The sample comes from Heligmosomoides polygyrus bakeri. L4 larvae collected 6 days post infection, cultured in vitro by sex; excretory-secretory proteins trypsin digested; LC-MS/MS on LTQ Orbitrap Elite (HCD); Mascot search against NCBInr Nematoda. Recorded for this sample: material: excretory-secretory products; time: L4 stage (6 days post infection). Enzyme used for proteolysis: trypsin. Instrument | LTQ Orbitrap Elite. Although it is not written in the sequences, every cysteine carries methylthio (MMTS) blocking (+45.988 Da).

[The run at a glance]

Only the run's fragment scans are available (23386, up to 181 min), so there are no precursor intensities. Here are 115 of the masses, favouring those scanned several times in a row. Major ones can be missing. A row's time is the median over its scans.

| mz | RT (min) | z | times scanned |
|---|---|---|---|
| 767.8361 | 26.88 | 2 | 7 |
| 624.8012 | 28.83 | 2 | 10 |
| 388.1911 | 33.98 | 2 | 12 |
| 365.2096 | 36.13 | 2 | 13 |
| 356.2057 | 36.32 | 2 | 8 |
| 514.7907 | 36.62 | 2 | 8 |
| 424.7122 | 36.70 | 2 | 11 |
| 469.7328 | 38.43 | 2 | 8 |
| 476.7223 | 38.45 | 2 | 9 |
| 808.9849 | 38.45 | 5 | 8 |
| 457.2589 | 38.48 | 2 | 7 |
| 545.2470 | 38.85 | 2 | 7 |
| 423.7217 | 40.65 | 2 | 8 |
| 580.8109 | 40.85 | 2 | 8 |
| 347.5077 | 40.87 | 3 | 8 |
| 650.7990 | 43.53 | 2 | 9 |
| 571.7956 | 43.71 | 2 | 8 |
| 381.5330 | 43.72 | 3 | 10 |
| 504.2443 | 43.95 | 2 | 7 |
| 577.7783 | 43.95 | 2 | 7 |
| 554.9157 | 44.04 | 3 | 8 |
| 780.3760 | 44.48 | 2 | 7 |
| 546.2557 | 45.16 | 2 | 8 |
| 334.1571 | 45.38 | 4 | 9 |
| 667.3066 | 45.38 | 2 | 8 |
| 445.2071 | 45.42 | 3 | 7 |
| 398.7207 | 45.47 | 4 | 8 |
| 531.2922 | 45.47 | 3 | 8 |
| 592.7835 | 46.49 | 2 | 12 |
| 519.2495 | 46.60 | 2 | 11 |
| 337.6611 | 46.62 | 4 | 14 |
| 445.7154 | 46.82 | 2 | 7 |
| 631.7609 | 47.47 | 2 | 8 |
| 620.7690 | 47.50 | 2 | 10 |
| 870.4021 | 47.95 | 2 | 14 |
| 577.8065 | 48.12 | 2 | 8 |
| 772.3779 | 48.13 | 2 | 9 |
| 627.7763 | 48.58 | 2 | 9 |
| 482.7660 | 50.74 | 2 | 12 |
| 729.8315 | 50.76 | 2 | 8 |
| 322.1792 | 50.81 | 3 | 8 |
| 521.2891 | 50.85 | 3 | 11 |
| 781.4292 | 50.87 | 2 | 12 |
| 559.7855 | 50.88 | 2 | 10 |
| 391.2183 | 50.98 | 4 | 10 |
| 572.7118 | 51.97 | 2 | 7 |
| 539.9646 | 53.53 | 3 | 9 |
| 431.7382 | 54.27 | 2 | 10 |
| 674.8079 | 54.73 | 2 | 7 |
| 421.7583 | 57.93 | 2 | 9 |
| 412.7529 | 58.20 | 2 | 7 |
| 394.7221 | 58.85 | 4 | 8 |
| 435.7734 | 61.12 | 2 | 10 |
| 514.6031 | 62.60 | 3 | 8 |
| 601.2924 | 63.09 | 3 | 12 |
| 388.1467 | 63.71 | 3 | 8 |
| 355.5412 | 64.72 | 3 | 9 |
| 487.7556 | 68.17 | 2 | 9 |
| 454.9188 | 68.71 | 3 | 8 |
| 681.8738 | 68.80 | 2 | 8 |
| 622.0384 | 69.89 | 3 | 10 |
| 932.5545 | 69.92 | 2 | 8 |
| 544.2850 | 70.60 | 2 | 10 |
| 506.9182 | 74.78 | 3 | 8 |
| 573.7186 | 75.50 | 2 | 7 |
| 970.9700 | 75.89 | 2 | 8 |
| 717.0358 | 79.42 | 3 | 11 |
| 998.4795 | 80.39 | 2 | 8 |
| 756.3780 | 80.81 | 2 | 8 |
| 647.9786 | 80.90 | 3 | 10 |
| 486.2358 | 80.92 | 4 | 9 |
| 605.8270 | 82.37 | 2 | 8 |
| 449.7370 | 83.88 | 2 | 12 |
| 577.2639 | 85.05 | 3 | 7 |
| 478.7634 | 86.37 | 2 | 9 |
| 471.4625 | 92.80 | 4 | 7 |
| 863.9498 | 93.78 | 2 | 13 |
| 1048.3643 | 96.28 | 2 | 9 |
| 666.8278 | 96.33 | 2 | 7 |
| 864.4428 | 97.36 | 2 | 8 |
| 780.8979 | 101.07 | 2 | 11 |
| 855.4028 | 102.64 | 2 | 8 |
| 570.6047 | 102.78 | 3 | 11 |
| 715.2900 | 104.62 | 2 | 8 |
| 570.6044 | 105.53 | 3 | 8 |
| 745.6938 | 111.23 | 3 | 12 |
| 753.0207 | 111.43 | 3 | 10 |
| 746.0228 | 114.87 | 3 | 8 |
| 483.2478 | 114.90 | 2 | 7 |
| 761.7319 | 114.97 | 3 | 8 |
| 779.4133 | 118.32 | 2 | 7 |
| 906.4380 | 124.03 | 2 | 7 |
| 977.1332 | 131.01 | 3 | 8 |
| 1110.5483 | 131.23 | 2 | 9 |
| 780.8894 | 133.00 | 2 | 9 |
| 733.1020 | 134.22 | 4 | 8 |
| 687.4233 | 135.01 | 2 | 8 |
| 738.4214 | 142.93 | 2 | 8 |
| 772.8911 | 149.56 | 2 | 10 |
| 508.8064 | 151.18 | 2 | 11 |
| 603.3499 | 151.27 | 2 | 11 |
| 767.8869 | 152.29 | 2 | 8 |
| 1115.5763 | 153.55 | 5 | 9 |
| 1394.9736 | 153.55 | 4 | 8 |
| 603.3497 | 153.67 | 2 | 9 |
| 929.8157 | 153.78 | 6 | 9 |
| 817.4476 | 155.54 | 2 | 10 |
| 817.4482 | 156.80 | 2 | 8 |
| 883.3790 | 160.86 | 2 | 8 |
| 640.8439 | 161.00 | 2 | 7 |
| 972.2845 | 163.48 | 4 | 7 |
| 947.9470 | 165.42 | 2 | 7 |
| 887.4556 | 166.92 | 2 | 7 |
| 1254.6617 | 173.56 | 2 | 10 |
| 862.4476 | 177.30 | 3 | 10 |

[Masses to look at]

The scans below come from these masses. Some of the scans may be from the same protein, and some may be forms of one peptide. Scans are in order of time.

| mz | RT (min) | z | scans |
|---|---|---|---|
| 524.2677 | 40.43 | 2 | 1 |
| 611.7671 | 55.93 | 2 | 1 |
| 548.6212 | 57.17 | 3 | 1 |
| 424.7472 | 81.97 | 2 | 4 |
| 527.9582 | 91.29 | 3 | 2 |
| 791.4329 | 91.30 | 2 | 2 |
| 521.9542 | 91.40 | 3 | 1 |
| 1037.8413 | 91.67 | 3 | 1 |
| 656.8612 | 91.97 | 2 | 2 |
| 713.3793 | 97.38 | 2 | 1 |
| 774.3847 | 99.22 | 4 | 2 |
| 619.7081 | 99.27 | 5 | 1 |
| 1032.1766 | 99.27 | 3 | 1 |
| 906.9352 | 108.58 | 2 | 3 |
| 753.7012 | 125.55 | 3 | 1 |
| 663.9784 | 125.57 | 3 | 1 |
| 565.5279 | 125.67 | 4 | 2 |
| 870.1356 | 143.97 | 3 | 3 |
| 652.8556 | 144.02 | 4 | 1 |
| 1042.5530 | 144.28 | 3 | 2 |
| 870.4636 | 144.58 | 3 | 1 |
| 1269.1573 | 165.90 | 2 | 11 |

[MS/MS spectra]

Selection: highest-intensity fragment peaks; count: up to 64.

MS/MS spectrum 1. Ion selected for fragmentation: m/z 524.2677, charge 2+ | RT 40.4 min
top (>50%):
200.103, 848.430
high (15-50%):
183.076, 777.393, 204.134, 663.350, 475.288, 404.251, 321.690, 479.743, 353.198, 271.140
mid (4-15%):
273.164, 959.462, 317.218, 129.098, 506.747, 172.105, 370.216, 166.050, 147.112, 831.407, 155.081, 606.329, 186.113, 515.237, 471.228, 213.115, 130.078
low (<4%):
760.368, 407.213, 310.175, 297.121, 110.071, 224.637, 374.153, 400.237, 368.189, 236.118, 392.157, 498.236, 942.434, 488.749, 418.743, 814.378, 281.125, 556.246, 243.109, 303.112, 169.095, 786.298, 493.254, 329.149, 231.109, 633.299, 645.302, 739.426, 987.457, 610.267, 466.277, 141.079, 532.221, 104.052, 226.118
Peak identities:
m/z 147.112: y1
m/z 204.134: y2
m/z 317.218: y3
m/z 404.251: y4
m/z 475.288: y5
m/z 606.329: y6
m/z 663.350: y7
m/z 777.393: y8
m/z 848.430: y9
m/z 488.749: y10^2
m/z 200.103: b2
m/z 271.140: b3
m/z 760.368: y8-NH3
m/z 831.407: y9-NH3
m/z 959.462: y10-NH3
m/z 479.743: y10-H2O^2
m/z 183.076: b2-NH3
m/z 172.105: a2
m/z 243.109: internal ANG
m/z 303.112: internal NGM
m/z 104.052: imm. M
Ranking:
* AQANGMASLGK: 0.99
Protein: Fructose-bisphosphate aldolase (HPBE_LOCUS19354, A0A3P8F538)

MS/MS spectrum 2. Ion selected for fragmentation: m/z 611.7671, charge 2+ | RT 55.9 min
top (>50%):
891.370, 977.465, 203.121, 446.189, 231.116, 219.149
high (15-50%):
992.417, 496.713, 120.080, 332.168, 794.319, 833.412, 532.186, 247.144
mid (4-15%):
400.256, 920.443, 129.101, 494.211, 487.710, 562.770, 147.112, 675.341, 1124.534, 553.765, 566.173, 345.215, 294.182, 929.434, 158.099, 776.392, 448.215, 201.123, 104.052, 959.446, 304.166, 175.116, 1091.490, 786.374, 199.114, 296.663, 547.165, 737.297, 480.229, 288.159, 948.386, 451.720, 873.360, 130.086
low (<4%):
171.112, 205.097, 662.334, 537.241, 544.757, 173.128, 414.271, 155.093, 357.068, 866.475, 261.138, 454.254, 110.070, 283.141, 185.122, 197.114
Peak identities:
m/z 147.112: y1
m/z 345.215: y3
m/z 494.211: y4
m/z 737.297: y6
m/z 794.319: y7
m/z 891.370: y8
m/z 446.189: y8^2
m/z 992.417: y9
m/z 496.713: y9^2
m/z 1091.490: y10
m/z 231.116: b2
m/z 332.168: b3
m/z 129.101: y1-H2O
m/z 130.086: y1-NH3
m/z 873.360: y8-H2O
m/z 487.710: y9-H2O^2
m/z 537.241: y10-H2O^2
m/z 203.121: a2
m/z 304.166: a3
m/z 173.128: internal VT-CO
m/z 201.123: internal VT
m/z 283.141: internal PGQ
m/z 547.165: internal PGQDC
m/z 104.052: imm. M
Ranking:
* MVTPGQDCPTK: 0.99
Protein: Fructose-bisphosphate aldolase (HPBE_LOCUS19354, A0A3P8F538)

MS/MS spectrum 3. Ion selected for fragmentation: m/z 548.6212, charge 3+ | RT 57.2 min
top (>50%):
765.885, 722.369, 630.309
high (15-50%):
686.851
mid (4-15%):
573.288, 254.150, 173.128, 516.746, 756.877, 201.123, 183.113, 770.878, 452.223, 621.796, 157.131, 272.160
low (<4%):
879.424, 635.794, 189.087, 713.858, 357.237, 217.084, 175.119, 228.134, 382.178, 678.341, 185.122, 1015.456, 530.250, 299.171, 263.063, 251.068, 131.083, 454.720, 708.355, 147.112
Peak identities:
m/z 175.119: y1
m/z 452.223: y7^2
m/z 516.746: y8^2
m/z 573.288: y9^2
m/z 630.309: y10^2
m/z 686.851: y11^2
m/z 722.369: y12^2
m/z 765.885: y13^2
m/z 201.123: b2
m/z 272.160: b3
m/z 1015.456: y8-NH3
m/z 621.796: y10-NH3^2
m/z 678.341: y11-NH3^2
m/z 713.858: y12-NH3^2
m/z 756.877: y13-H2O^2
m/z 183.113: b2-H2O
m/z 254.150: b3-H2O
m/z 173.128: a2
m/z 228.134: internal IN
m/z 299.171: internal AIN
Ranking:
* LSAINLENNETNRR: 0.99
Protein: Fructose-bisphosphate aldolase (HPBE_LOCUS19354, A0A3P8F538)

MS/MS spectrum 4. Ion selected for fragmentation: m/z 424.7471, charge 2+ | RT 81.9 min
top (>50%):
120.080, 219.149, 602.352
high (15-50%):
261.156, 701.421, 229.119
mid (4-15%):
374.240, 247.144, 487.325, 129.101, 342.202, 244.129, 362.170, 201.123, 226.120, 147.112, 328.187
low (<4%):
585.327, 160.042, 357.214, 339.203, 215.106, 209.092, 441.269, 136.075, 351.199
Peak identities:
m/z 147.112: y1
m/z 261.156: y2
m/z 374.240: y3
m/z 487.325: y4
m/z 602.352: y5
m/z 701.421: y6
m/z 247.144: b2
m/z 362.170: b3
m/z 129.101: y1-H2O
m/z 244.129: y2-NH3
m/z 357.214: y3-NH3
m/z 585.327: y5-NH3
m/z 219.149: a2
m/z 201.123: internal DL-CO
m/z 229.119: internal DL
m/z 328.187: internal VDL
m/z 342.202: internal DLL
m/z 441.269: internal VDLL
m/z 120.080: imm. F
Ranking:
* FVDLLNK: 0.99
Protein: Fructose-bisphosphate aldolase (HPBE_LOCUS19354, A0A3P8F538)

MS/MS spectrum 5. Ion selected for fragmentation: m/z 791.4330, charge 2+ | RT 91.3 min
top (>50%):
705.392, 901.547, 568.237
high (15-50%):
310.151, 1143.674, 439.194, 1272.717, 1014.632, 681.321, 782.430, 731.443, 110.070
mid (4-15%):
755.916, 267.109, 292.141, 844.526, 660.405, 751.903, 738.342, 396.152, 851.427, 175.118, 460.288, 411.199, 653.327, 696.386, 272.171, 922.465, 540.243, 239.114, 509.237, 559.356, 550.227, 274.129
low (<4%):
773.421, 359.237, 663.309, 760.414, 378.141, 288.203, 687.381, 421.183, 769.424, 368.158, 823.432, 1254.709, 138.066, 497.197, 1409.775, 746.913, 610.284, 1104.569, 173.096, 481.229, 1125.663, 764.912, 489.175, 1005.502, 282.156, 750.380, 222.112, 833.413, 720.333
Peak identities:
m/z 175.118: y1
m/z 288.203: y2
m/z 359.237: y3
m/z 460.288: y4
m/z 559.356: y5
m/z 660.405: y6
m/z 731.443: y7
m/z 844.526: y8
m/z 901.547: y9
m/z 1014.632: y10
m/z 1143.674: y11
m/z 1272.717: y12
m/z 1409.775: y13
m/z 705.392: y13^2
m/z 755.916: y14^2
m/z 310.151: b3
m/z 439.194: b4
m/z 568.237: b5
m/z 681.321: b6
m/z 738.342: b7
m/z 851.427: b8
m/z 922.465: b9
m/z 1125.663: y11-H2O
m/z 1254.709: y12-H2O
m/z 696.386: y13-H2O^2
m/z 746.913: y14-H2O^2
m/z 292.141: b3-H2O
m/z 421.183: b4-H2O
m/z 550.227: b5-H2O
m/z 663.309: b6-H2O
m/z 720.333: b7-H2O
m/z 833.413: b8-H2O
m/z 1005.502: b10-H2O
m/z 1104.569: b11-H2O
m/z 282.156: a3
m/z 411.199: a4
m/z 540.243: a5
m/z 653.327: a6
m/z 823.432: a8
m/z 782.430: parent-H2O^2
m/z 239.114: internal TH
m/z 267.109: internal HE
m/z 368.158: internal THE
m/z 378.141: internal HEE-H2O
m/z 396.152: internal HEE
m/z 497.197: internal THEE
m/z 509.237: internal HEEI
m/z 110.070: imm. H
Ranking:
* ATHEEIGLATVTALR: 0.99
Protein: Fructose-bisphosphate aldolase (HPBE_LOCUS19354, A0A3P8F538)

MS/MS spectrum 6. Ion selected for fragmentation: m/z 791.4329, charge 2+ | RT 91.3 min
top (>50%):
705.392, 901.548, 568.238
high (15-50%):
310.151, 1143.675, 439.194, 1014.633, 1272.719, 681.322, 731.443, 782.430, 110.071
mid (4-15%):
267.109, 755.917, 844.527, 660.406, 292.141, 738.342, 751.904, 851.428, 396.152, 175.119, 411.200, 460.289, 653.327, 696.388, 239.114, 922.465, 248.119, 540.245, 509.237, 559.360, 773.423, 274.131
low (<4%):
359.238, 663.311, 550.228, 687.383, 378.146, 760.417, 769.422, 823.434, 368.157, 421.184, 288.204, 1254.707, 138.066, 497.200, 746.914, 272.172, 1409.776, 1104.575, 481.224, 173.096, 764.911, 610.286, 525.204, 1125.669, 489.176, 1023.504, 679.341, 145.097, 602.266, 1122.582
Same precursor as scan 5 and at about the same time. Recurring here: scan 5's y8, y9, y10, y11, y12, y13, y13^2 and y14^2.
Peak identities:
m/z 175.119: y1
m/z 288.204: y2
m/z 359.238: y3
m/z 460.289: y4
m/z 559.360: y5
m/z 660.406: y6
m/z 731.443: y7
m/z 844.527: y8
m/z 901.548: y9
m/z 1014.633: y10
m/z 1143.675: y11
m/z 1272.719: y12
m/z 1409.776: y13
m/z 705.392: y13^2
m/z 755.917: y14^2
m/z 310.151: b3
m/z 439.194: b4
m/z 568.238: b5
m/z 681.322: b6
m/z 738.342: b7
m/z 851.428: b8
m/z 922.465: b9
m/z 1023.504: b10
m/z 1122.582: b11
m/z 1125.669: y11-H2O
m/z 1254.707: y12-H2O
m/z 696.388: y13-H2O^2
m/z 746.914: y14-H2O^2
m/z 292.141: b3-H2O
m/z 421.184: b4-H2O
m/z 550.228: b5-H2O
m/z 663.311: b6-H2O
m/z 1104.575: b11-H2O
m/z 145.097: a2
m/z 411.200: a4
m/z 540.245: a5
m/z 653.327: a6
m/z 823.434: a8
m/z 782.430: parent-H2O^2
m/z 239.114: internal TH
m/z 267.109: internal HE
m/z 368.157: internal THE
m/z 396.152: internal HEE
m/z 497.200: internal THEE
m/z 509.237: internal HEEI
m/z 110.071: imm. H
Ranking:
* ATHEEIGLATVTALR: 0.99
Protein: Fructose-bisphosphate aldolase (HPBE_LOCUS19354, A0A3P8F538)

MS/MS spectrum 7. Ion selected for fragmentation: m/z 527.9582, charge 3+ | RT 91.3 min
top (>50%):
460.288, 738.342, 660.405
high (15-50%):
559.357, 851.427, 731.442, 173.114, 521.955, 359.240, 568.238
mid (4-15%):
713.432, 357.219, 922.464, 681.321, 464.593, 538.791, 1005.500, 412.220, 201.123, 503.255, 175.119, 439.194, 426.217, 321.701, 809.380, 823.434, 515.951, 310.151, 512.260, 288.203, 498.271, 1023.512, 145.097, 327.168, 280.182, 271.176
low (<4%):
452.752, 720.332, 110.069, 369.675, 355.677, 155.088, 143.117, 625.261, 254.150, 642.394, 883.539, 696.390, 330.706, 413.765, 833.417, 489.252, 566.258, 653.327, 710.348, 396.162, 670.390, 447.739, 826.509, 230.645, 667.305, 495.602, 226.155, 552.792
Same neutral mass as scan 5, in a different charge state and at about the same time. The peaks in common include scan 5's b9, y1, y2, y3, y4, y5, y6 and y7.
Peak identities:
m/z 175.119: y1
m/z 288.203: y2
m/z 359.240: y3
m/z 460.288: y4
m/z 230.645: y4^2
m/z 559.357: y5
m/z 280.182: y5^2
m/z 660.405: y6
m/z 330.706: y6^2
m/z 731.442: y7
m/z 310.151: b3
m/z 439.194: b4
m/z 568.238: b5
m/z 681.321: b6
m/z 738.342: b7
m/z 369.675: b7^2
m/z 851.427: b8
m/z 426.217: b8^2
m/z 922.464: b9
m/z 1023.512: b10
m/z 512.260: b10^2
m/z 271.176: y2-NH3
m/z 642.394: y6-H2O
m/z 321.701: y6-H2O^2
m/z 713.432: y7-H2O
m/z 357.219: y7-H2O^2
m/z 826.509: y8-H2O
m/z 413.765: y8-H2O^2
m/z 883.539: y9-H2O
m/z 696.390: y13-H2O^2
m/z 720.332: b7-H2O
m/z 833.417: b8-H2O
m/z 1005.500: b10-H2O
m/z 503.255: b10-H2O^2
m/z 552.792: b11-H2O^2
m/z 145.097: a2
m/z 653.327: a6
m/z 710.348: a7
m/z 823.434: a8
m/z 521.955: parent-H2O^3
m/z 201.123: internal TV
Ranking:
* ATHEEIGLATVTALR: 0.99
Protein: Fructose-bisphosphate aldolase (HPBE_LOCUS19354, A0A3P8F538)

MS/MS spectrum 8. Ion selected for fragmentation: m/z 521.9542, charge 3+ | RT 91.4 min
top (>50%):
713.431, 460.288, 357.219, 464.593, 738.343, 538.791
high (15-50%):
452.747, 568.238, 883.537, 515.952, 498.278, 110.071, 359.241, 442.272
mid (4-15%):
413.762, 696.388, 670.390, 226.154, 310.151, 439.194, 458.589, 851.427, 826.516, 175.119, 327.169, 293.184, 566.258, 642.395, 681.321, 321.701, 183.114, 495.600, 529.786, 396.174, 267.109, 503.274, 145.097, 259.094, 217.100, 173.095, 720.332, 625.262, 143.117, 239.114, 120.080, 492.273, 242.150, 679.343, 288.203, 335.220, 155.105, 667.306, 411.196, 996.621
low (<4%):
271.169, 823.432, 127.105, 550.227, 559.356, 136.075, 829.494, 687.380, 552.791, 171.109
Against scan 6, the neutral mass is about 18.01 Da lighter. The peaks in common include scan 6's b6, b7, b8, y1, y2, y3, y4 and y5. Moved by the same mass: that scan's y6 to 642.395, y7 to 713.431, y8 to 826.516, y9 to 883.537, y10 to 996.621.
Peak identities:
m/z 175.119: y1
m/z 288.203: y2
m/z 359.241: y3
m/z 460.288: y4
m/z 559.356: y5
m/z 642.395: y6
m/z 321.701: y6^2
m/z 713.431: y7
m/z 357.219: y7^2
m/z 826.516: y8
m/z 413.762: y8^2
m/z 883.537: y9
m/z 442.272: y9^2
m/z 996.621: y10
m/z 696.388: y13^2
m/z 464.593: y13^3
m/z 498.278: y14^3
m/z 173.095: b2
m/z 310.151: b3
m/z 439.194: b4
m/z 568.238: b5
m/z 681.321: b6
m/z 738.343: b7
m/z 851.427: b8
m/z 552.791: b11^2
m/z 687.380: y13-H2O^2
m/z 550.227: b5-H2O
m/z 720.332: b7-H2O
m/z 145.097: a2
m/z 411.196: a4
m/z 823.432: a8
m/z 515.952: parent-H2O^3
m/z 183.114: internal T(-h2o)V
m/z 239.114: internal TH
m/z 242.150: internal GLA
m/z 259.094: internal EE
m/z 267.109: internal HE
m/z 110.071: imm. H
Ranking:
* ATHEEIGLAT(-h2o)VTALR: 0.90
Protein: Fructose-bisphosphate aldolase (HPBE_LOCUS19354, A0A3P8F538)

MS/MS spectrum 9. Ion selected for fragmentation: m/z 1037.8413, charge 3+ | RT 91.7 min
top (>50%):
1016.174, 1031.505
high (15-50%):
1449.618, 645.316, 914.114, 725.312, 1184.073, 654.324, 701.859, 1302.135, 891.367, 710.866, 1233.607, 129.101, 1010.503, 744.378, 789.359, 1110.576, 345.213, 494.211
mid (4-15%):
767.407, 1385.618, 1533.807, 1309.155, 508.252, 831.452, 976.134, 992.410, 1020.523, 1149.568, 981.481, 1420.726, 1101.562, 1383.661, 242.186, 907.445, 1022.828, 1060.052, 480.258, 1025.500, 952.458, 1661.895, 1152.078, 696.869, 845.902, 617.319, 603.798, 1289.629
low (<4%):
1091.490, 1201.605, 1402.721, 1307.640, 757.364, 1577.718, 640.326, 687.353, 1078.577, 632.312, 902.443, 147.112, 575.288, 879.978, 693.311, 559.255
Peak identities:
m/z 147.112: y1
m/z 345.213: y3
m/z 494.211: y4
m/z 891.367: y8
m/z 992.410: y9
m/z 1091.490: y10
m/z 1449.618: y13
m/z 725.312: y13^2
m/z 1577.718: y14
m/z 789.359: y14^2
m/z 845.902: y15^2
m/z 902.443: y16^2
m/z 981.481: y18^2
m/z 1184.073: y21^2
m/z 1233.607: y22^2
m/z 1302.135: y23^2
m/z 952.458: y25^3
m/z 976.134: y26^3
m/z 508.252: b5
m/z 645.316: b6
m/z 744.378: b7
m/z 907.445: b8
m/z 1020.523: b9
m/z 1149.568: b10
m/z 575.288: b10^2
m/z 603.798: b11^2
m/z 1307.640: b12
m/z 654.324: b12^2
m/z 1420.726: b13
m/z 710.866: b13^2
m/z 1533.807: b14
m/z 767.407: b14^2
m/z 1661.895: b15
m/z 831.452: b15^2
m/z 879.978: b16^2
m/z 1060.052: b19^2
m/z 1110.576: b20^2
m/z 1309.155: b24^2
m/z 1383.661: b25^2
m/z 129.101: y1-H2O
m/z 1385.618: y13-CH4SO
m/z 693.311: y13-CH4SO^2
m/z 757.364: y14-CH4SO^2
m/z 1152.078: y21-CH4SO^2
m/z 1201.605: y22-CH4SO^2
m/z 1289.629: b12-H2O
m/z 1402.721: b13-H2O
m/z 701.859: b13-H2O^2
m/z 1101.562: b20-H2O^2
m/z 480.258: a5
m/z 617.319: a6
m/z 1016.174: parent-CH4SO^3
m/z 1031.505: parent-H2O^3
m/z 242.186: internal LK
m/z 559.255: internal PNM(ox)VT
Ranking:
* ALADHHVYLEGTLLKPNM(ox)VTPGQDCPTK as its M+1 isotope: 0.95
Protein: Fructose-bisphosphate aldolase (HPBE_LOCUS19354, A0A3P8F538)

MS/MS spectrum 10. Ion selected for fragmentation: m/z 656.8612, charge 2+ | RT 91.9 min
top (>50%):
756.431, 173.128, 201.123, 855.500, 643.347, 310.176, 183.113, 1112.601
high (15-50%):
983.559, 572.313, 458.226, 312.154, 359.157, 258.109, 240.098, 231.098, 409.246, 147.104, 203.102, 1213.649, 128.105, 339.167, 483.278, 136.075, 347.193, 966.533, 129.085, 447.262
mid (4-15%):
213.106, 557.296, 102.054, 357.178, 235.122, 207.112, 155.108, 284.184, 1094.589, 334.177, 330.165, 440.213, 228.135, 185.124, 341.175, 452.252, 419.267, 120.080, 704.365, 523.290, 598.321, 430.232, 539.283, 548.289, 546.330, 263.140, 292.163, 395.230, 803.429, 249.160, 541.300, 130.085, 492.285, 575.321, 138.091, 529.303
Peak identities:
m/z 310.176: y2
m/z 409.246: y3
m/z 572.313: y4
m/z 643.347: y5
m/z 756.431: y6
m/z 855.500: y7
m/z 983.559: y8
m/z 492.285: y8^2
m/z 1112.601: y9
m/z 1213.649: y10
m/z 201.123: b2
m/z 330.165: b3
m/z 458.226: b4
m/z 557.296: b5
m/z 130.085: y1-NH3
m/z 966.533: y8-NH3
m/z 1094.589: y9-H2O
m/z 548.289: y9-NH3^2
m/z 598.321: y10-H2O^2
m/z 183.113: b2-H2O
m/z 312.154: b3-H2O
m/z 440.213: b4-H2O
m/z 539.283: b5-H2O
m/z 173.128: a2
m/z 430.232: a4
m/z 529.303: a5
m/z 203.102: internal TE-CO
m/z 228.135: internal QV
m/z 231.098: internal TE
m/z 240.098: internal EQ-H2O
m/z 258.109: internal EQ
m/z 263.140: internal YV
m/z 334.177: internal AYV
m/z 339.167: internal EQV-H2O
m/z 357.178: internal EQV
m/z 359.157: internal TEQ
m/z 447.262: internal VLAY
m/z 102.054: imm. E
m/z 136.075: imm. Y
Ranking:
* VTEQVLAYVYK: 0.99
Protein: Fructose-bisphosphate aldolase (HPBE_LOCUS19354, A0A3P8F538)

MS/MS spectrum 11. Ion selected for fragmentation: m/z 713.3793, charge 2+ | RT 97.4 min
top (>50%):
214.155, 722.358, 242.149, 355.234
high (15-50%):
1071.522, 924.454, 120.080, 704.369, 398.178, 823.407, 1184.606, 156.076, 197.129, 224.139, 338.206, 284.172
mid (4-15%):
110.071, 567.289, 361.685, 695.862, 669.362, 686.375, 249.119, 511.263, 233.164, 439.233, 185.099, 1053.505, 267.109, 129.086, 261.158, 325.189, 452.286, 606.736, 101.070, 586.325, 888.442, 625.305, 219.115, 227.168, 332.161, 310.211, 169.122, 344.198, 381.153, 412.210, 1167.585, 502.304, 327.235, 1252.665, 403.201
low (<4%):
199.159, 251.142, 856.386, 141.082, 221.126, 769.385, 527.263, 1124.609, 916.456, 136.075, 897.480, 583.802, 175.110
Peak identities:
m/z 156.076: y1
m/z 398.178: y3
m/z 511.263: y4
m/z 625.305: y5
m/z 722.358: y6
m/z 361.685: y6^2
m/z 823.407: y7
m/z 412.210: y7^2
m/z 924.454: y8
m/z 1071.522: y9
m/z 1184.606: y10
m/z 242.149: b2
m/z 355.234: b3
m/z 502.304: b4
m/z 267.109: y2-NH3
m/z 381.153: y3-NH3
m/z 403.201: y7-H2O^2
m/z 1053.505: y9-H2O
m/z 527.263: y9-H2O^2
m/z 1167.585: y10-NH3
m/z 583.802: y10-H2O^2
m/z 224.139: b2-H2O
m/z 338.206: b3-NH3
m/z 586.325: b5-NH3
m/z 897.480: b8-H2O
m/z 1124.609: b10-H2O
m/z 1252.665: b11-H2O
m/z 101.070: a1
m/z 214.155: a2
m/z 704.369: parent-H2O^2
m/z 233.164: internal LF-CO
m/z 261.158: internal LF
m/z 325.189: internal PNI
m/z 439.233: internal PNIN
m/z 567.289: internal PNINQ
m/z 110.071: imm. H
m/z 120.080: imm. F
Ranking:
* QLLFTTPNINQH: 0.99
Protein: Fructose-bisphosphate aldolase (HPBE_LOCUS19354, A0A3P8F538)

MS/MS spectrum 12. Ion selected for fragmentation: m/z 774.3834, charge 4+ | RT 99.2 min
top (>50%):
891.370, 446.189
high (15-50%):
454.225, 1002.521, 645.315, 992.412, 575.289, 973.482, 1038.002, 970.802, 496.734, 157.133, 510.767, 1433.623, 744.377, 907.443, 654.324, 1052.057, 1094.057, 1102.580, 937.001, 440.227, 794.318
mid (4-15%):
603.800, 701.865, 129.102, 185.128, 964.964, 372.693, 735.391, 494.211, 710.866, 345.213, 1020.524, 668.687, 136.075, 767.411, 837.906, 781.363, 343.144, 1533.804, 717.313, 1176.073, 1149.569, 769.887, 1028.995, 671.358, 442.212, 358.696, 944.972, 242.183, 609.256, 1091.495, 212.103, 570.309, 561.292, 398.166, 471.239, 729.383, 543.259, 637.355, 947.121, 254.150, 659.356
Compared with scan 2, the neutral mass is about 1871.98 Da heavier. Shared peaks include that scan's y3, y4, y7, y8, y8^2, y9 and y10.
Peak identities:
m/z 345.213: y3
m/z 494.211: y4
m/z 794.318: y7
m/z 891.370: y8
m/z 446.189: y8^2
m/z 992.412: y9
m/z 1091.495: y10
m/z 1433.623: y13
m/z 717.313: y13^2
m/z 781.363: y14^2
m/z 837.906: y15^2
m/z 944.972: y17^2
m/z 973.482: y18^2
m/z 1038.002: y19^2
m/z 1176.073: y21^2
m/z 947.121: y25^3
m/z 970.802: y26^3
m/z 185.128: b2
m/z 645.315: b6
m/z 744.377: b7
m/z 372.693: b7^2
m/z 907.443: b8
m/z 454.225: b8^2
m/z 1020.524: b9
m/z 510.767: b9^2
m/z 1149.569: b10
m/z 575.289: b10^2
m/z 603.800: b11^2
m/z 654.324: b12^2
m/z 710.866: b13^2
m/z 1533.804: b14
m/z 767.411: b14^2
m/z 937.001: b17^2
m/z 1002.521: b18^2
m/z 668.687: b18^3
m/z 1052.057: b19^2
m/z 1102.580: b20^2
m/z 735.391: b20^3
m/z 129.102: y1-H2O
m/z 964.964: y18-NH3^2
m/z 1028.995: y19-H2O^2
m/z 701.865: b13-H2O^2
m/z 1094.057: b20-NH3^2
m/z 157.133: a2
m/z 769.887: parent-H2O^4
m/z 212.103: internal PN
m/z 343.144: internal PNM
m/z 398.166: internal PGQD
m/z 442.212: internal PNMV
m/z 471.239: internal KPNM
m/z 543.259: internal PNMVT
m/z 136.075: imm. Y
Ranking:
* ALADHHVYLEGTLLKPNMVTPGQDCPTK: 0.99
Protein: Fructose-bisphosphate aldolase (HPBE_LOCUS19354, A0A3P8F538)

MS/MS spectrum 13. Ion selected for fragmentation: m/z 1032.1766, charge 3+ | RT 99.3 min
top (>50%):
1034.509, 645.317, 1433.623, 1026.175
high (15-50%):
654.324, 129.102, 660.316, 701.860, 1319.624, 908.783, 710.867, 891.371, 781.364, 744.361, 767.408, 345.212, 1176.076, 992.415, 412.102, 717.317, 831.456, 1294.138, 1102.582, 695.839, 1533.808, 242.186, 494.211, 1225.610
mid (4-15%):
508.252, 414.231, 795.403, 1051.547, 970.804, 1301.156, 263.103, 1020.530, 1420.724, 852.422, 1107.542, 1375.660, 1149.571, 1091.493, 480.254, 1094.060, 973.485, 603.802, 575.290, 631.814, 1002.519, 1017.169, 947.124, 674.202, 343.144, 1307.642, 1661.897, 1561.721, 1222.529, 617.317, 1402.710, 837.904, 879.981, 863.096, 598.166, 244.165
The same neutral mass as scan 12, in a different charge state and at about the same time. Recurring here: that scan's y13, y13^2, y14^2, y15^2, y18^2, y21^2, y25^3 and y26^3.
Peak identities:
m/z 345.212: y3
m/z 494.211: y4
m/z 891.371: y8
m/z 992.415: y9
m/z 1091.493: y10
m/z 1222.529: y11
m/z 1433.623: y13
m/z 717.317: y13^2
m/z 1561.721: y14
m/z 781.364: y14^2
m/z 837.904: y15^2
m/z 973.485: y18^2
m/z 1176.076: y21^2
m/z 1225.610: y22^2
m/z 1294.138: y23^2
m/z 947.124: y25^3
m/z 970.804: y26^3
m/z 508.252: b5
m/z 645.317: b6
m/z 1020.530: b9
m/z 1149.571: b10
m/z 575.290: b10^2
m/z 603.802: b11^2
m/z 1307.642: b12
m/z 654.324: b12^2
m/z 1420.724: b13
m/z 710.867: b13^2
m/z 1533.808: b14
m/z 767.408: b14^2
m/z 1661.897: b15
m/z 831.456: b15^2
m/z 879.981: b16^2
m/z 1002.519: b18^2
m/z 1102.582: b20^2
m/z 1301.156: b24^2
m/z 1375.660: b25^2
m/z 129.102: y1-H2O
m/z 1402.710: b13-H2O
m/z 701.860: b13-H2O^2
m/z 1094.060: b20-NH3^2
m/z 480.254: a5
m/z 617.317: a6
m/z 1026.175: parent-H2O^3
m/z 242.186: internal LK
m/z 343.144: internal PNM
Ranking:
* ALADHHVYLEGTLLKPNMVTPGQDCPTK: 0.99
Protein: Fructose-bisphosphate aldolase (HPBE_LOCUS19354, A0A3P8F538)

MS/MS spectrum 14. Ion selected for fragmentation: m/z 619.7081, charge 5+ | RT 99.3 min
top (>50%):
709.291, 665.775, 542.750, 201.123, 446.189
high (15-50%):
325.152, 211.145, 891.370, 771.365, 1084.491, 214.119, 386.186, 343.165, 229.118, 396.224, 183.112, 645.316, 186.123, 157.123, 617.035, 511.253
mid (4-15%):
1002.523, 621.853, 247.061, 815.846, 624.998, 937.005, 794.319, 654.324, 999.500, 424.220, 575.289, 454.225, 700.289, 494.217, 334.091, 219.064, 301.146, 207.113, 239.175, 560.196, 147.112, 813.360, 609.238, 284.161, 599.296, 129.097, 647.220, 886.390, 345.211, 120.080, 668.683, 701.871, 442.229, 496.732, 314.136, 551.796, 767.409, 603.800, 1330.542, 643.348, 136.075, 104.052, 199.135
The same neutral mass as scan 12, in a different charge state and at about the same time. The peaks in common include scan 12's b14^2, b17^2, b18^2, b18^3, y3, y7, y8 and y8^2.
Peak identities:
m/z 147.112: y1
m/z 345.211: y3
m/z 609.238: y5
m/z 794.319: y7
m/z 891.370: y8
m/z 446.189: y8^2
m/z 645.316: b6
m/z 454.225: b8^2
m/z 575.289: b10^2
m/z 603.800: b11^2
m/z 654.324: b12^2
m/z 767.409: b14^2
m/z 937.005: b17^2
m/z 1002.523: b18^2
m/z 668.683: b18^3
m/z 104.052: imm. M
m/z 136.075: imm. Y
Ranking:
* ALADHHVYLEGTLLKPNMVTPGQDCPTK: 0.99
Protein: Fructose-bisphosphate aldolase (HPBE_LOCUS19354, A0A3P8F538)

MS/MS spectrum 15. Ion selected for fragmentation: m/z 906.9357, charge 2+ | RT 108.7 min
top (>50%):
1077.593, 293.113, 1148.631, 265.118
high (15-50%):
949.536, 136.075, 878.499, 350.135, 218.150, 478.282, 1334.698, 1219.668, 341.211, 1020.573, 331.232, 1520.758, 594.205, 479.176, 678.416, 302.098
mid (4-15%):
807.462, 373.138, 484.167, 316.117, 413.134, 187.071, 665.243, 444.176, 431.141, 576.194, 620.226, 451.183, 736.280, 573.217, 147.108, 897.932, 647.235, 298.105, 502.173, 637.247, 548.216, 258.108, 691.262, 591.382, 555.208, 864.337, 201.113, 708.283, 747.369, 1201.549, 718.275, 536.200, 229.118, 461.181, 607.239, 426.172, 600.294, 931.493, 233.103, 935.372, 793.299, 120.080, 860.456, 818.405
Peak identities:
m/z 218.150: y2
m/z 331.232: y3
m/z 591.382: y5
m/z 678.416: y6
m/z 807.462: y7
m/z 878.499: y8
m/z 949.536: y9
m/z 1020.573: y10
m/z 1077.593: y11
m/z 1148.631: y12
m/z 1219.668: y13
m/z 1334.698: y14
m/z 1520.758: y16
m/z 293.113: b2
m/z 350.135: b3
m/z 479.176: b4
m/z 594.205: b5
m/z 665.243: b6
m/z 736.280: b7
m/z 793.299: b8
m/z 864.337: b9
m/z 935.372: b10
m/z 576.194: b5-H2O
m/z 647.235: b6-H2O
m/z 265.118: a2
m/z 451.183: a4
m/z 637.247: a6
m/z 708.283: a7
m/z 897.932: parent-H2O^2
m/z 187.071: internal EG
m/z 258.108: internal DAA
m/z 302.098: internal GED
m/z 373.138: internal GEDA
m/z 431.141: internal EGED
m/z 120.080: imm. F
m/z 136.075: imm. Y
Ranking:
* YEGEDAAGAAAESLFIAK: 0.99
Protein: Fructose-bisphosphate aldolase (HPBE_LOCUS19354, A0A3P8F538)

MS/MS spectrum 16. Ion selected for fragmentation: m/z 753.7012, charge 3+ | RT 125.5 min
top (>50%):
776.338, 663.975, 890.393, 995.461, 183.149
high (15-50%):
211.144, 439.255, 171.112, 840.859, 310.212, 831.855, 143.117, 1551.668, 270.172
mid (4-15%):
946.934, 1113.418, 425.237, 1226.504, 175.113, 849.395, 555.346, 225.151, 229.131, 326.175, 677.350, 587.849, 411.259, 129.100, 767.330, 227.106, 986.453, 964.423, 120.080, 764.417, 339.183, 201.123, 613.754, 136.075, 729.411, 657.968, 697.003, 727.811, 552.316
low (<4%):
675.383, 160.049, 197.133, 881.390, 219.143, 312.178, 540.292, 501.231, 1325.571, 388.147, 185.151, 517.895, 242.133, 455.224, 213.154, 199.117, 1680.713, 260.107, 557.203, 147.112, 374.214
Peak identities:
m/z 312.178: y2
m/z 540.292: y4
m/z 677.350: y5
m/z 849.395: y7
m/z 964.423: y8
m/z 1113.418: y9
m/z 1226.504: y10
m/z 613.754: y10^2
m/z 1325.571: y11
m/z 727.811: y12^2
m/z 1551.668: y13
m/z 776.338: y13^2
m/z 1680.713: y14
m/z 840.859: y14^2
m/z 890.393: y15^2
m/z 946.934: y16^2
m/z 995.461: y17^2
m/z 663.975: y17^3
m/z 697.003: y18^3
m/z 171.112: b2
m/z 767.330: y13-H2O^2
m/z 831.855: y14-H2O^2
m/z 881.390: y15-H2O^2
m/z 986.453: y17-H2O^2
m/z 143.117: a2
m/z 183.149: internal PI-CO
m/z 211.144: internal PI
m/z 310.212: internal LVP
m/z 439.255: internal PIVE
Ranking:
* GLVPIVEPEVLCDGDHDLHR: 0.99
Protein: Fructose-bisphosphate aldolase (HPBE_LOCUS19354, A0A3P8F538)

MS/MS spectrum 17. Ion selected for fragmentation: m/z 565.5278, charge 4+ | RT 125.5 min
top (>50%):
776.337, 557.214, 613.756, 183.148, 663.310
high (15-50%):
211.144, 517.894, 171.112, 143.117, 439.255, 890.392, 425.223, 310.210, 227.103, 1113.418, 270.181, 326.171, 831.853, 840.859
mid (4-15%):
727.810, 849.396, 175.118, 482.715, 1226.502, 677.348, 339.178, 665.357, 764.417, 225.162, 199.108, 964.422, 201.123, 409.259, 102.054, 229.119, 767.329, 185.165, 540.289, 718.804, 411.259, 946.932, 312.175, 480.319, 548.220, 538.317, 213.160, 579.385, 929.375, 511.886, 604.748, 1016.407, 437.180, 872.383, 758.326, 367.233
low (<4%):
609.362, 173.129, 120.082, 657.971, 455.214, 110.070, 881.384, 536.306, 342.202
Same neutral mass as scan 16, in a different charge state and at about the same time. Shared peaks include scan 16's y9, y10, y10^2, y12^2, y13^2, y14^2, y15^2 and y16^2.
Peak identities:
m/z 175.118: y1
m/z 312.175: y2
m/z 540.289: y4
m/z 677.348: y5
m/z 339.178: y5^2
m/z 849.396: y7
m/z 964.422: y8
m/z 482.715: y8^2
m/z 1113.418: y9
m/z 557.214: y9^2
m/z 1226.502: y10
m/z 613.756: y10^2
m/z 727.810: y12^2
m/z 776.337: y13^2
m/z 517.894: y13^3
m/z 840.859: y14^2
m/z 890.392: y15^2
m/z 946.932: y16^2
m/z 171.112: b2
m/z 270.181: b3
m/z 367.233: b4
m/z 480.319: b5
m/z 579.385: b6
m/z 604.748: y10-H2O^2
m/z 718.804: y12-H2O^2
m/z 767.329: y13-H2O^2
m/z 831.853: y14-H2O^2
m/z 881.384: y15-H2O^2
m/z 143.117: a2
m/z 183.148: internal PI-CO
m/z 185.165: internal LV-CO
m/z 199.108: internal EP-CO
m/z 201.123: internal VE-CO
m/z 211.144: internal PI
m/z 213.160: internal LV
m/z 227.103: internal EP
m/z 229.119: internal VE
m/z 310.210: internal LVP
m/z 326.171: internal VEP
m/z 342.202: internal IVE
m/z 439.255: internal PIVE
m/z 455.214: internal VEPE
m/z 536.306: internal PIVEP
m/z 102.054: imm. E
m/z 110.070: imm. H
Ranking:
* GLVPIVEPEVLCDGDHDLHR: 0.99
Protein: Fructose-bisphosphate aldolase (HPBE_LOCUS19354, A0A3P8F538)

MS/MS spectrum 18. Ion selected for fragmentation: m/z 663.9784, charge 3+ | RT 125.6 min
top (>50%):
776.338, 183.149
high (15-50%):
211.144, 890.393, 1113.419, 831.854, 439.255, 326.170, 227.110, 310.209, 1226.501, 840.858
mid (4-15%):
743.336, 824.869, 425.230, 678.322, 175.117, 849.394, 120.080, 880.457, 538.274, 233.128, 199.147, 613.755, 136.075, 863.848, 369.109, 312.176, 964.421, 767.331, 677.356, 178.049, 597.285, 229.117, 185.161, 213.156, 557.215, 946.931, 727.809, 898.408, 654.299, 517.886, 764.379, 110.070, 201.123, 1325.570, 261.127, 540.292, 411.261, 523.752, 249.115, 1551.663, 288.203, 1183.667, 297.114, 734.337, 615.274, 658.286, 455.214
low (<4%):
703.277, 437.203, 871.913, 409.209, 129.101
Relative to scan 16, this peptide measures about 269.17 Da lighter. The peaks in common include that scan's y10^2, y11, y12^2, y13, y13^2, y14^2, y15^2 and y16^2.
Peak identities:
m/z 175.117: y1
m/z 312.176: y2
m/z 540.292: y4
m/z 849.394: y7
m/z 964.421: y8
m/z 1113.419: y9
m/z 557.215: y9^2
m/z 1226.501: y10
m/z 613.755: y10^2
m/z 1325.570: y11
m/z 727.809: y12^2
m/z 1551.663: y13
m/z 776.338: y13^2
m/z 840.858: y14^2
m/z 890.393: y15^2
m/z 946.931: y16^2
m/z 211.144: b2
m/z 310.209: b3
m/z 439.255: b4
m/z 767.331: y13-H2O^2
m/z 831.854: y14-H2O^2
m/z 183.149: a2
m/z 411.261: a4
m/z 201.123: internal VE-CO
m/z 229.117: internal VE
m/z 326.170: internal VEP
m/z 455.214: internal VEPE
m/z 703.277: internal PEVLCD
m/z 110.070: imm. H
Ranking:
* PIVEPEVLCDGDHDLHR: 0.99
Protein: Fructose-bisphosphate aldolase (HPBE_LOCUS19354, A0A3P8F538)

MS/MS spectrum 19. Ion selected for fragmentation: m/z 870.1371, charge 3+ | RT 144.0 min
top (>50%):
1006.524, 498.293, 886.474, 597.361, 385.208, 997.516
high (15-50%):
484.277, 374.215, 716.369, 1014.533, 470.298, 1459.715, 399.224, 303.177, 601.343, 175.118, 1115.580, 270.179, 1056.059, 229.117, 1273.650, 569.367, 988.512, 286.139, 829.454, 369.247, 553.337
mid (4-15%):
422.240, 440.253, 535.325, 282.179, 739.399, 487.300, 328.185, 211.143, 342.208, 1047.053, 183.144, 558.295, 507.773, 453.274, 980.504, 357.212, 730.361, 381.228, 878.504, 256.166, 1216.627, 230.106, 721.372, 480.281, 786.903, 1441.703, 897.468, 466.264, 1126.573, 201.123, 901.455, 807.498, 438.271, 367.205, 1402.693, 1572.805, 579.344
Peak identities:
m/z 175.118: y1
m/z 303.177: y2
m/z 374.215: y3
m/z 487.300: y4
m/z 601.343: y5
m/z 716.369: y6
m/z 829.454: y7
m/z 886.474: y8
m/z 1014.533: y9
m/z 507.773: y9^2
m/z 1115.580: y10
m/z 558.295: y10^2
m/z 1216.627: y11
m/z 1273.650: y12
m/z 1402.693: y13
m/z 1459.715: y14
m/z 730.361: y14^2
m/z 1572.805: y15
m/z 786.903: y15^2
m/z 901.455: y18^2
m/z 1006.524: y20^2
m/z 1056.059: y21^2
m/z 229.117: b2
m/z 399.224: b4
m/z 498.293: b5
m/z 597.361: b6
m/z 807.498: b8
m/z 1441.703: y14-H2O
m/z 1047.053: y21-H2O^2
m/z 480.281: b5-H2O
m/z 201.123: a2
m/z 470.298: a5
m/z 569.367: a6
m/z 211.143: internal PL
m/z 256.166: internal GVV
m/z 282.179: internal PLA
m/z 286.139: internal DLG
m/z 369.247: internal LGVV
m/z 385.208: internal DLGV
m/z 440.253: internal PLAGT
m/z 553.337: internal PLAGTI
Ranking:
* LDLGVVPLAGTIGEGTTQGLDNLAQR: 0.99
Protein: Fructose-bisphosphate aldolase (HPBE_LOCUS19354, A0A3P8F538)

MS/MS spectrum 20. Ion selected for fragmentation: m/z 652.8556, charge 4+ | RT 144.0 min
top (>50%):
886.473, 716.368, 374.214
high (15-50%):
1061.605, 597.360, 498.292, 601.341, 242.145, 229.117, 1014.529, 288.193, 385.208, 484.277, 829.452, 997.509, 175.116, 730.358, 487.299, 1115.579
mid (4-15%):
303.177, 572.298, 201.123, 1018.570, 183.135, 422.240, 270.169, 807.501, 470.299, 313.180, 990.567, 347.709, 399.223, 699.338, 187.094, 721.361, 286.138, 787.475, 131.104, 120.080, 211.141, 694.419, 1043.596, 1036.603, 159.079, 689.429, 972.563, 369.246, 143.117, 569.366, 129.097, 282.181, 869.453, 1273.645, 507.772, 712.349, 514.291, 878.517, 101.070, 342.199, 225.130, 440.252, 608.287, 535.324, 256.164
The same neutral mass as scan 19, in a different charge state and at about the same time. Shared peaks include scan 19's y6, y7, y8, y9, y9^2, y10, y12 and y14^2.
Peak identities:
m/z 303.177: y2
m/z 374.214: y3
m/z 487.299: y4
m/z 601.341: y5
m/z 716.368: y6
m/z 829.452: y7
m/z 886.473: y8
m/z 1014.529: y9
m/z 507.772: y9^2
m/z 1115.579: y10
m/z 1273.645: y12
m/z 730.358: y14^2
m/z 229.117: b2
m/z 342.199: b3
m/z 399.223: b4
m/z 498.292: b5
m/z 597.360: b6
m/z 694.419: b7
m/z 807.501: b8
m/z 1036.603: b11
m/z 699.338: y6-NH3
m/z 869.453: y8-NH3
m/z 997.509: y9-NH3
m/z 721.361: y14-H2O^2
m/z 201.123: a2
m/z 470.299: a5
m/z 569.366: a6
m/z 256.164: internal GVV
m/z 282.181: internal PLA
m/z 286.138: internal DLG
m/z 369.246: internal LGVV
m/z 385.208: internal DLGV
m/z 440.252: internal PLAGT
m/z 101.070: imm. Q
Ranking:
* LDLGVVPLAGTIGEGTTQGLDNLAQR: 0.99
Protein: Fructose-bisphosphate aldolase (HPBE_LOCUS19354, A0A3P8F538)

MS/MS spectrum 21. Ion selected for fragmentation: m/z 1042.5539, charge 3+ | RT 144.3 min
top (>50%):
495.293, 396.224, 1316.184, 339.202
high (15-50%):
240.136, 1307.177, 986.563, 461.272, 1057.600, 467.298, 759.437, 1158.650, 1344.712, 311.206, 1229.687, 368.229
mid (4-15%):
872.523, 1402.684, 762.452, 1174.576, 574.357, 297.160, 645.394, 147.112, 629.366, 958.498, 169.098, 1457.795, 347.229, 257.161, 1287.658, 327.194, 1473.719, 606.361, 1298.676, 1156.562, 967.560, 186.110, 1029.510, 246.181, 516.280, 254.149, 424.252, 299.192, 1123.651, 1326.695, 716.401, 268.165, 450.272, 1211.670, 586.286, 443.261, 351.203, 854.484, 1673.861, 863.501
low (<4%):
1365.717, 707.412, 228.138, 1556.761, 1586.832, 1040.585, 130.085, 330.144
Peak identities:
m/z 147.112: y1
m/z 246.181: y2
m/z 347.229: y3
m/z 461.272: y4
m/z 574.357: y5
m/z 645.394: y6
m/z 759.437: y7
m/z 872.523: y8
m/z 986.563: y9
m/z 1057.600: y10
m/z 1158.650: y11
m/z 1229.687: y12
m/z 1344.712: y13
m/z 1457.795: y14
m/z 1586.832: y15
m/z 1673.861: y16
m/z 958.498: y19^2
m/z 1316.184: y26^2
m/z 1365.717: y27^2
m/z 254.149: b3
m/z 396.224: b5
m/z 495.293: b6
m/z 762.452: b9
m/z 863.501: b10
m/z 1123.651: b12
m/z 130.085: y1-NH3
m/z 443.261: y4-H2O
m/z 1211.670: y12-H2O
m/z 1326.695: y13-H2O
m/z 1307.177: y26-H2O^2
m/z 368.229: a5
m/z 467.298: a6
m/z 169.098: internal PA
m/z 240.136: internal PAA
m/z 268.165: internal VPA
m/z 339.202: internal VPAA
m/z 516.280: internal PGITF
m/z 629.366: internal PGITFL
Ranking:
* GVPAAVPGITFLSGGQSELDATANLNAINTVK: 0.99
Protein: Fructose-bisphosphate aldolase (HPBE_LOCUS19354, A0A3P8F538)

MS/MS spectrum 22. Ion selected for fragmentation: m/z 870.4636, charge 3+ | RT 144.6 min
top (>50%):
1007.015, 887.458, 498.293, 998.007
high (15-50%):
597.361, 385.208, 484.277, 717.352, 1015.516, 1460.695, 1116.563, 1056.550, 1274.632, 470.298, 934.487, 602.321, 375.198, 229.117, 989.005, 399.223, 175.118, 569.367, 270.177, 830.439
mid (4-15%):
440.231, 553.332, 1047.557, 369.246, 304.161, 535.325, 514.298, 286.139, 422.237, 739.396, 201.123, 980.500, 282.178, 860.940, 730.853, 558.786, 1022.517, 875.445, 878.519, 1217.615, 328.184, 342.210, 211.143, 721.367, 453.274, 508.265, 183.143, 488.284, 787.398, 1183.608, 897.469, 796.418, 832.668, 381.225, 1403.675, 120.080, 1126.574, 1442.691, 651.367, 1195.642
Compared with scan 20, the neutral mass is about 0.98 Da heavier. Recurring here: that scan's b2, b4, b5 and b6. Moved by the same mass: that scan's y2 to 304.161, y3 to 375.198, y4 to 488.284, y5 to 602.321, y6 to 717.352.
Peak identities:
m/z 175.118: y1
m/z 304.161: y2
m/z 375.198: y3
m/z 488.284: y4
m/z 602.321: y5
m/z 717.352: y6
m/z 830.439: y7
m/z 887.458: y8
m/z 1015.516: y9
m/z 508.265: y9^2
m/z 1116.563: y10
m/z 558.786: y10^2
m/z 1217.615: y11
m/z 1274.632: y12
m/z 1403.675: y13
m/z 1460.695: y14
m/z 730.853: y14^2
m/z 787.398: y15^2
m/z 1007.015: y20^2
m/z 1056.550: y21^2
m/z 229.117: b2
m/z 399.223: b4
m/z 498.293: b5
m/z 597.361: b6
m/z 1442.691: y14-H2O
m/z 998.007: y20-H2O^2
m/z 201.123: a2
m/z 470.298: a5
m/z 569.367: a6
m/z 211.143: internal PL
m/z 282.178: internal PLA
m/z 286.139: internal DLG
m/z 385.208: internal DLGV
m/z 553.332: internal PLAGTI
Ranking:
* LDLGVVPLAGTIGEGTTQGLDNLAQ(deam)R: 0.99
Protein: Fructose-bisphosphate aldolase (HPBE_LOCUS19354, A0A3P8F538)

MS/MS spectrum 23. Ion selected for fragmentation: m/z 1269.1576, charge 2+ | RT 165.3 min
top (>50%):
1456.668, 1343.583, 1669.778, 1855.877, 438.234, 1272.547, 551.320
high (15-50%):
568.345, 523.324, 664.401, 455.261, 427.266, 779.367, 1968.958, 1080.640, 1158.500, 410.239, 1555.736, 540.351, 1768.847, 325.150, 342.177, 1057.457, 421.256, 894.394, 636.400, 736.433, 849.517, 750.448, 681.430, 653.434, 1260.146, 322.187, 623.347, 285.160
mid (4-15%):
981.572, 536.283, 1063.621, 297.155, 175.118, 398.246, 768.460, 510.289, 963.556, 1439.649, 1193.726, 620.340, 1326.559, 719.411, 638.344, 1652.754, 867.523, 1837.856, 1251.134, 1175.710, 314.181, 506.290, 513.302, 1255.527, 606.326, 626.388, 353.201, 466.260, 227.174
Peak identities: no ion series assigned
Ranking: no confident match

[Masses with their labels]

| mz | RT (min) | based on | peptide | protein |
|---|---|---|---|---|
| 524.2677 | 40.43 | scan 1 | AQANGMASLGK | Fructose-bisphosphate aldolase (A0A3P8F538) |
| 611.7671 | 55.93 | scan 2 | MVTPGQDCPTK | Fructose-bisphosphate aldolase (A0A3P8F538) |
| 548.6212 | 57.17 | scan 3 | LSAINLENNETNRR | Fructose-bisphosphate aldolase (A0A3P8F538) |
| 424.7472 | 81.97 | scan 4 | FVDLLNK | Fructose-bisphosphate aldolase (A0A3P8F538) |
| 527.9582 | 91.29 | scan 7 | ATHEEIGLATVTALR | Fructose-bisphosphate aldolase (A0A3P8F538) |
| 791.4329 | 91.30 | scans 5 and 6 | ATHEEIGLATVTALR | Fructose-bisphosphate aldolase (A0A3P8F538) |
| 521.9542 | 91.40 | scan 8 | ATHEEIGLAT(-h2o)VTALR | Fructose-bisphosphate aldolase (A0A3P8F538) |
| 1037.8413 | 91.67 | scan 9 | ALADHHVYLEGTLLKPNM(ox)VTPGQDCPTK as its M+1 isotope | Fructose-bisphosphate aldolase (A0A3P8F538) |
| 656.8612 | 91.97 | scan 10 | VTEQVLAYVYK | Fructose-bisphosphate aldolase (A0A3P8F538) |
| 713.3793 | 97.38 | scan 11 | QLLFTTPNINQH | Fructose-bisphosphate aldolase (A0A3P8F538) |
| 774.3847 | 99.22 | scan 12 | ALADHHVYLEGTLLKPNMVTPGQDCPTK | Fructose-bisphosphate aldolase (A0A3P8F538) |
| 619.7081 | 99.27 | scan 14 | ALADHHVYLEGTLLKPNMVTPGQDCPTK | Fructose-bisphosphate aldolase (A0A3P8F538) |
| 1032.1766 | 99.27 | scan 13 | ALADHHVYLEGTLLKPNMVTPGQDCPTK | Fructose-bisphosphate aldolase (A0A3P8F538) |
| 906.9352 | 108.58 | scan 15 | YEGEDAAGAAAESLFIAK | Fructose-bisphosphate aldolase (A0A3P8F538) |
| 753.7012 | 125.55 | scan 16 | GLVPIVEPEVLCDGDHDLHR | Fructose-bisphosphate aldolase (A0A3P8F538) |
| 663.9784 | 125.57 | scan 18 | PIVEPEVLCDGDHDLHR | Fructose-bisphosphate aldolase (A0A3P8F538) |
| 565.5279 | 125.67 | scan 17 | GLVPIVEPEVLCDGDHDLHR | Fructose-bisphosphate aldolase (A0A3P8F538) |
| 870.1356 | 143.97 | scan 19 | LDLGVVPLAGTIGEGTTQGLDNLAQR | Fructose-bisphosphate aldolase (A0A3P8F538) |
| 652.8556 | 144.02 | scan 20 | LDLGVVPLAGTIGEGTTQGLDNLAQR | Fructose-bisphosphate aldolase (A0A3P8F538) |
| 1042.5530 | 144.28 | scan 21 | GVPAAVPGITFLSGGQSELDATANLNAINTVK | Fructose-bisphosphate aldolase (A0A3P8F538) |
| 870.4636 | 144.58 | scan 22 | LDLGVVPLAGTIGEGTTQGLDNLAQ(deam)R | Fructose-bisphosphate aldolase (A0A3P8F538) |
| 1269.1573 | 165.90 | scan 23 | no label | - |

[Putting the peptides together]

- Scans 1, 2, 3, 4, 5, 6, 7, 8, 9, 10, 11, 12, 13, 14, 15, 16, 17, 18, 19, 20, 21 and 22: 13 peptides of Fructose-bisphosphate aldolase (HPBE_LOCUS19354, A0A3P8F538). These scans cover residues 48-61, 65-76, 97-103, 112-137, 160-179, 183-236, 238-269 and 310-338 of its 341 residues.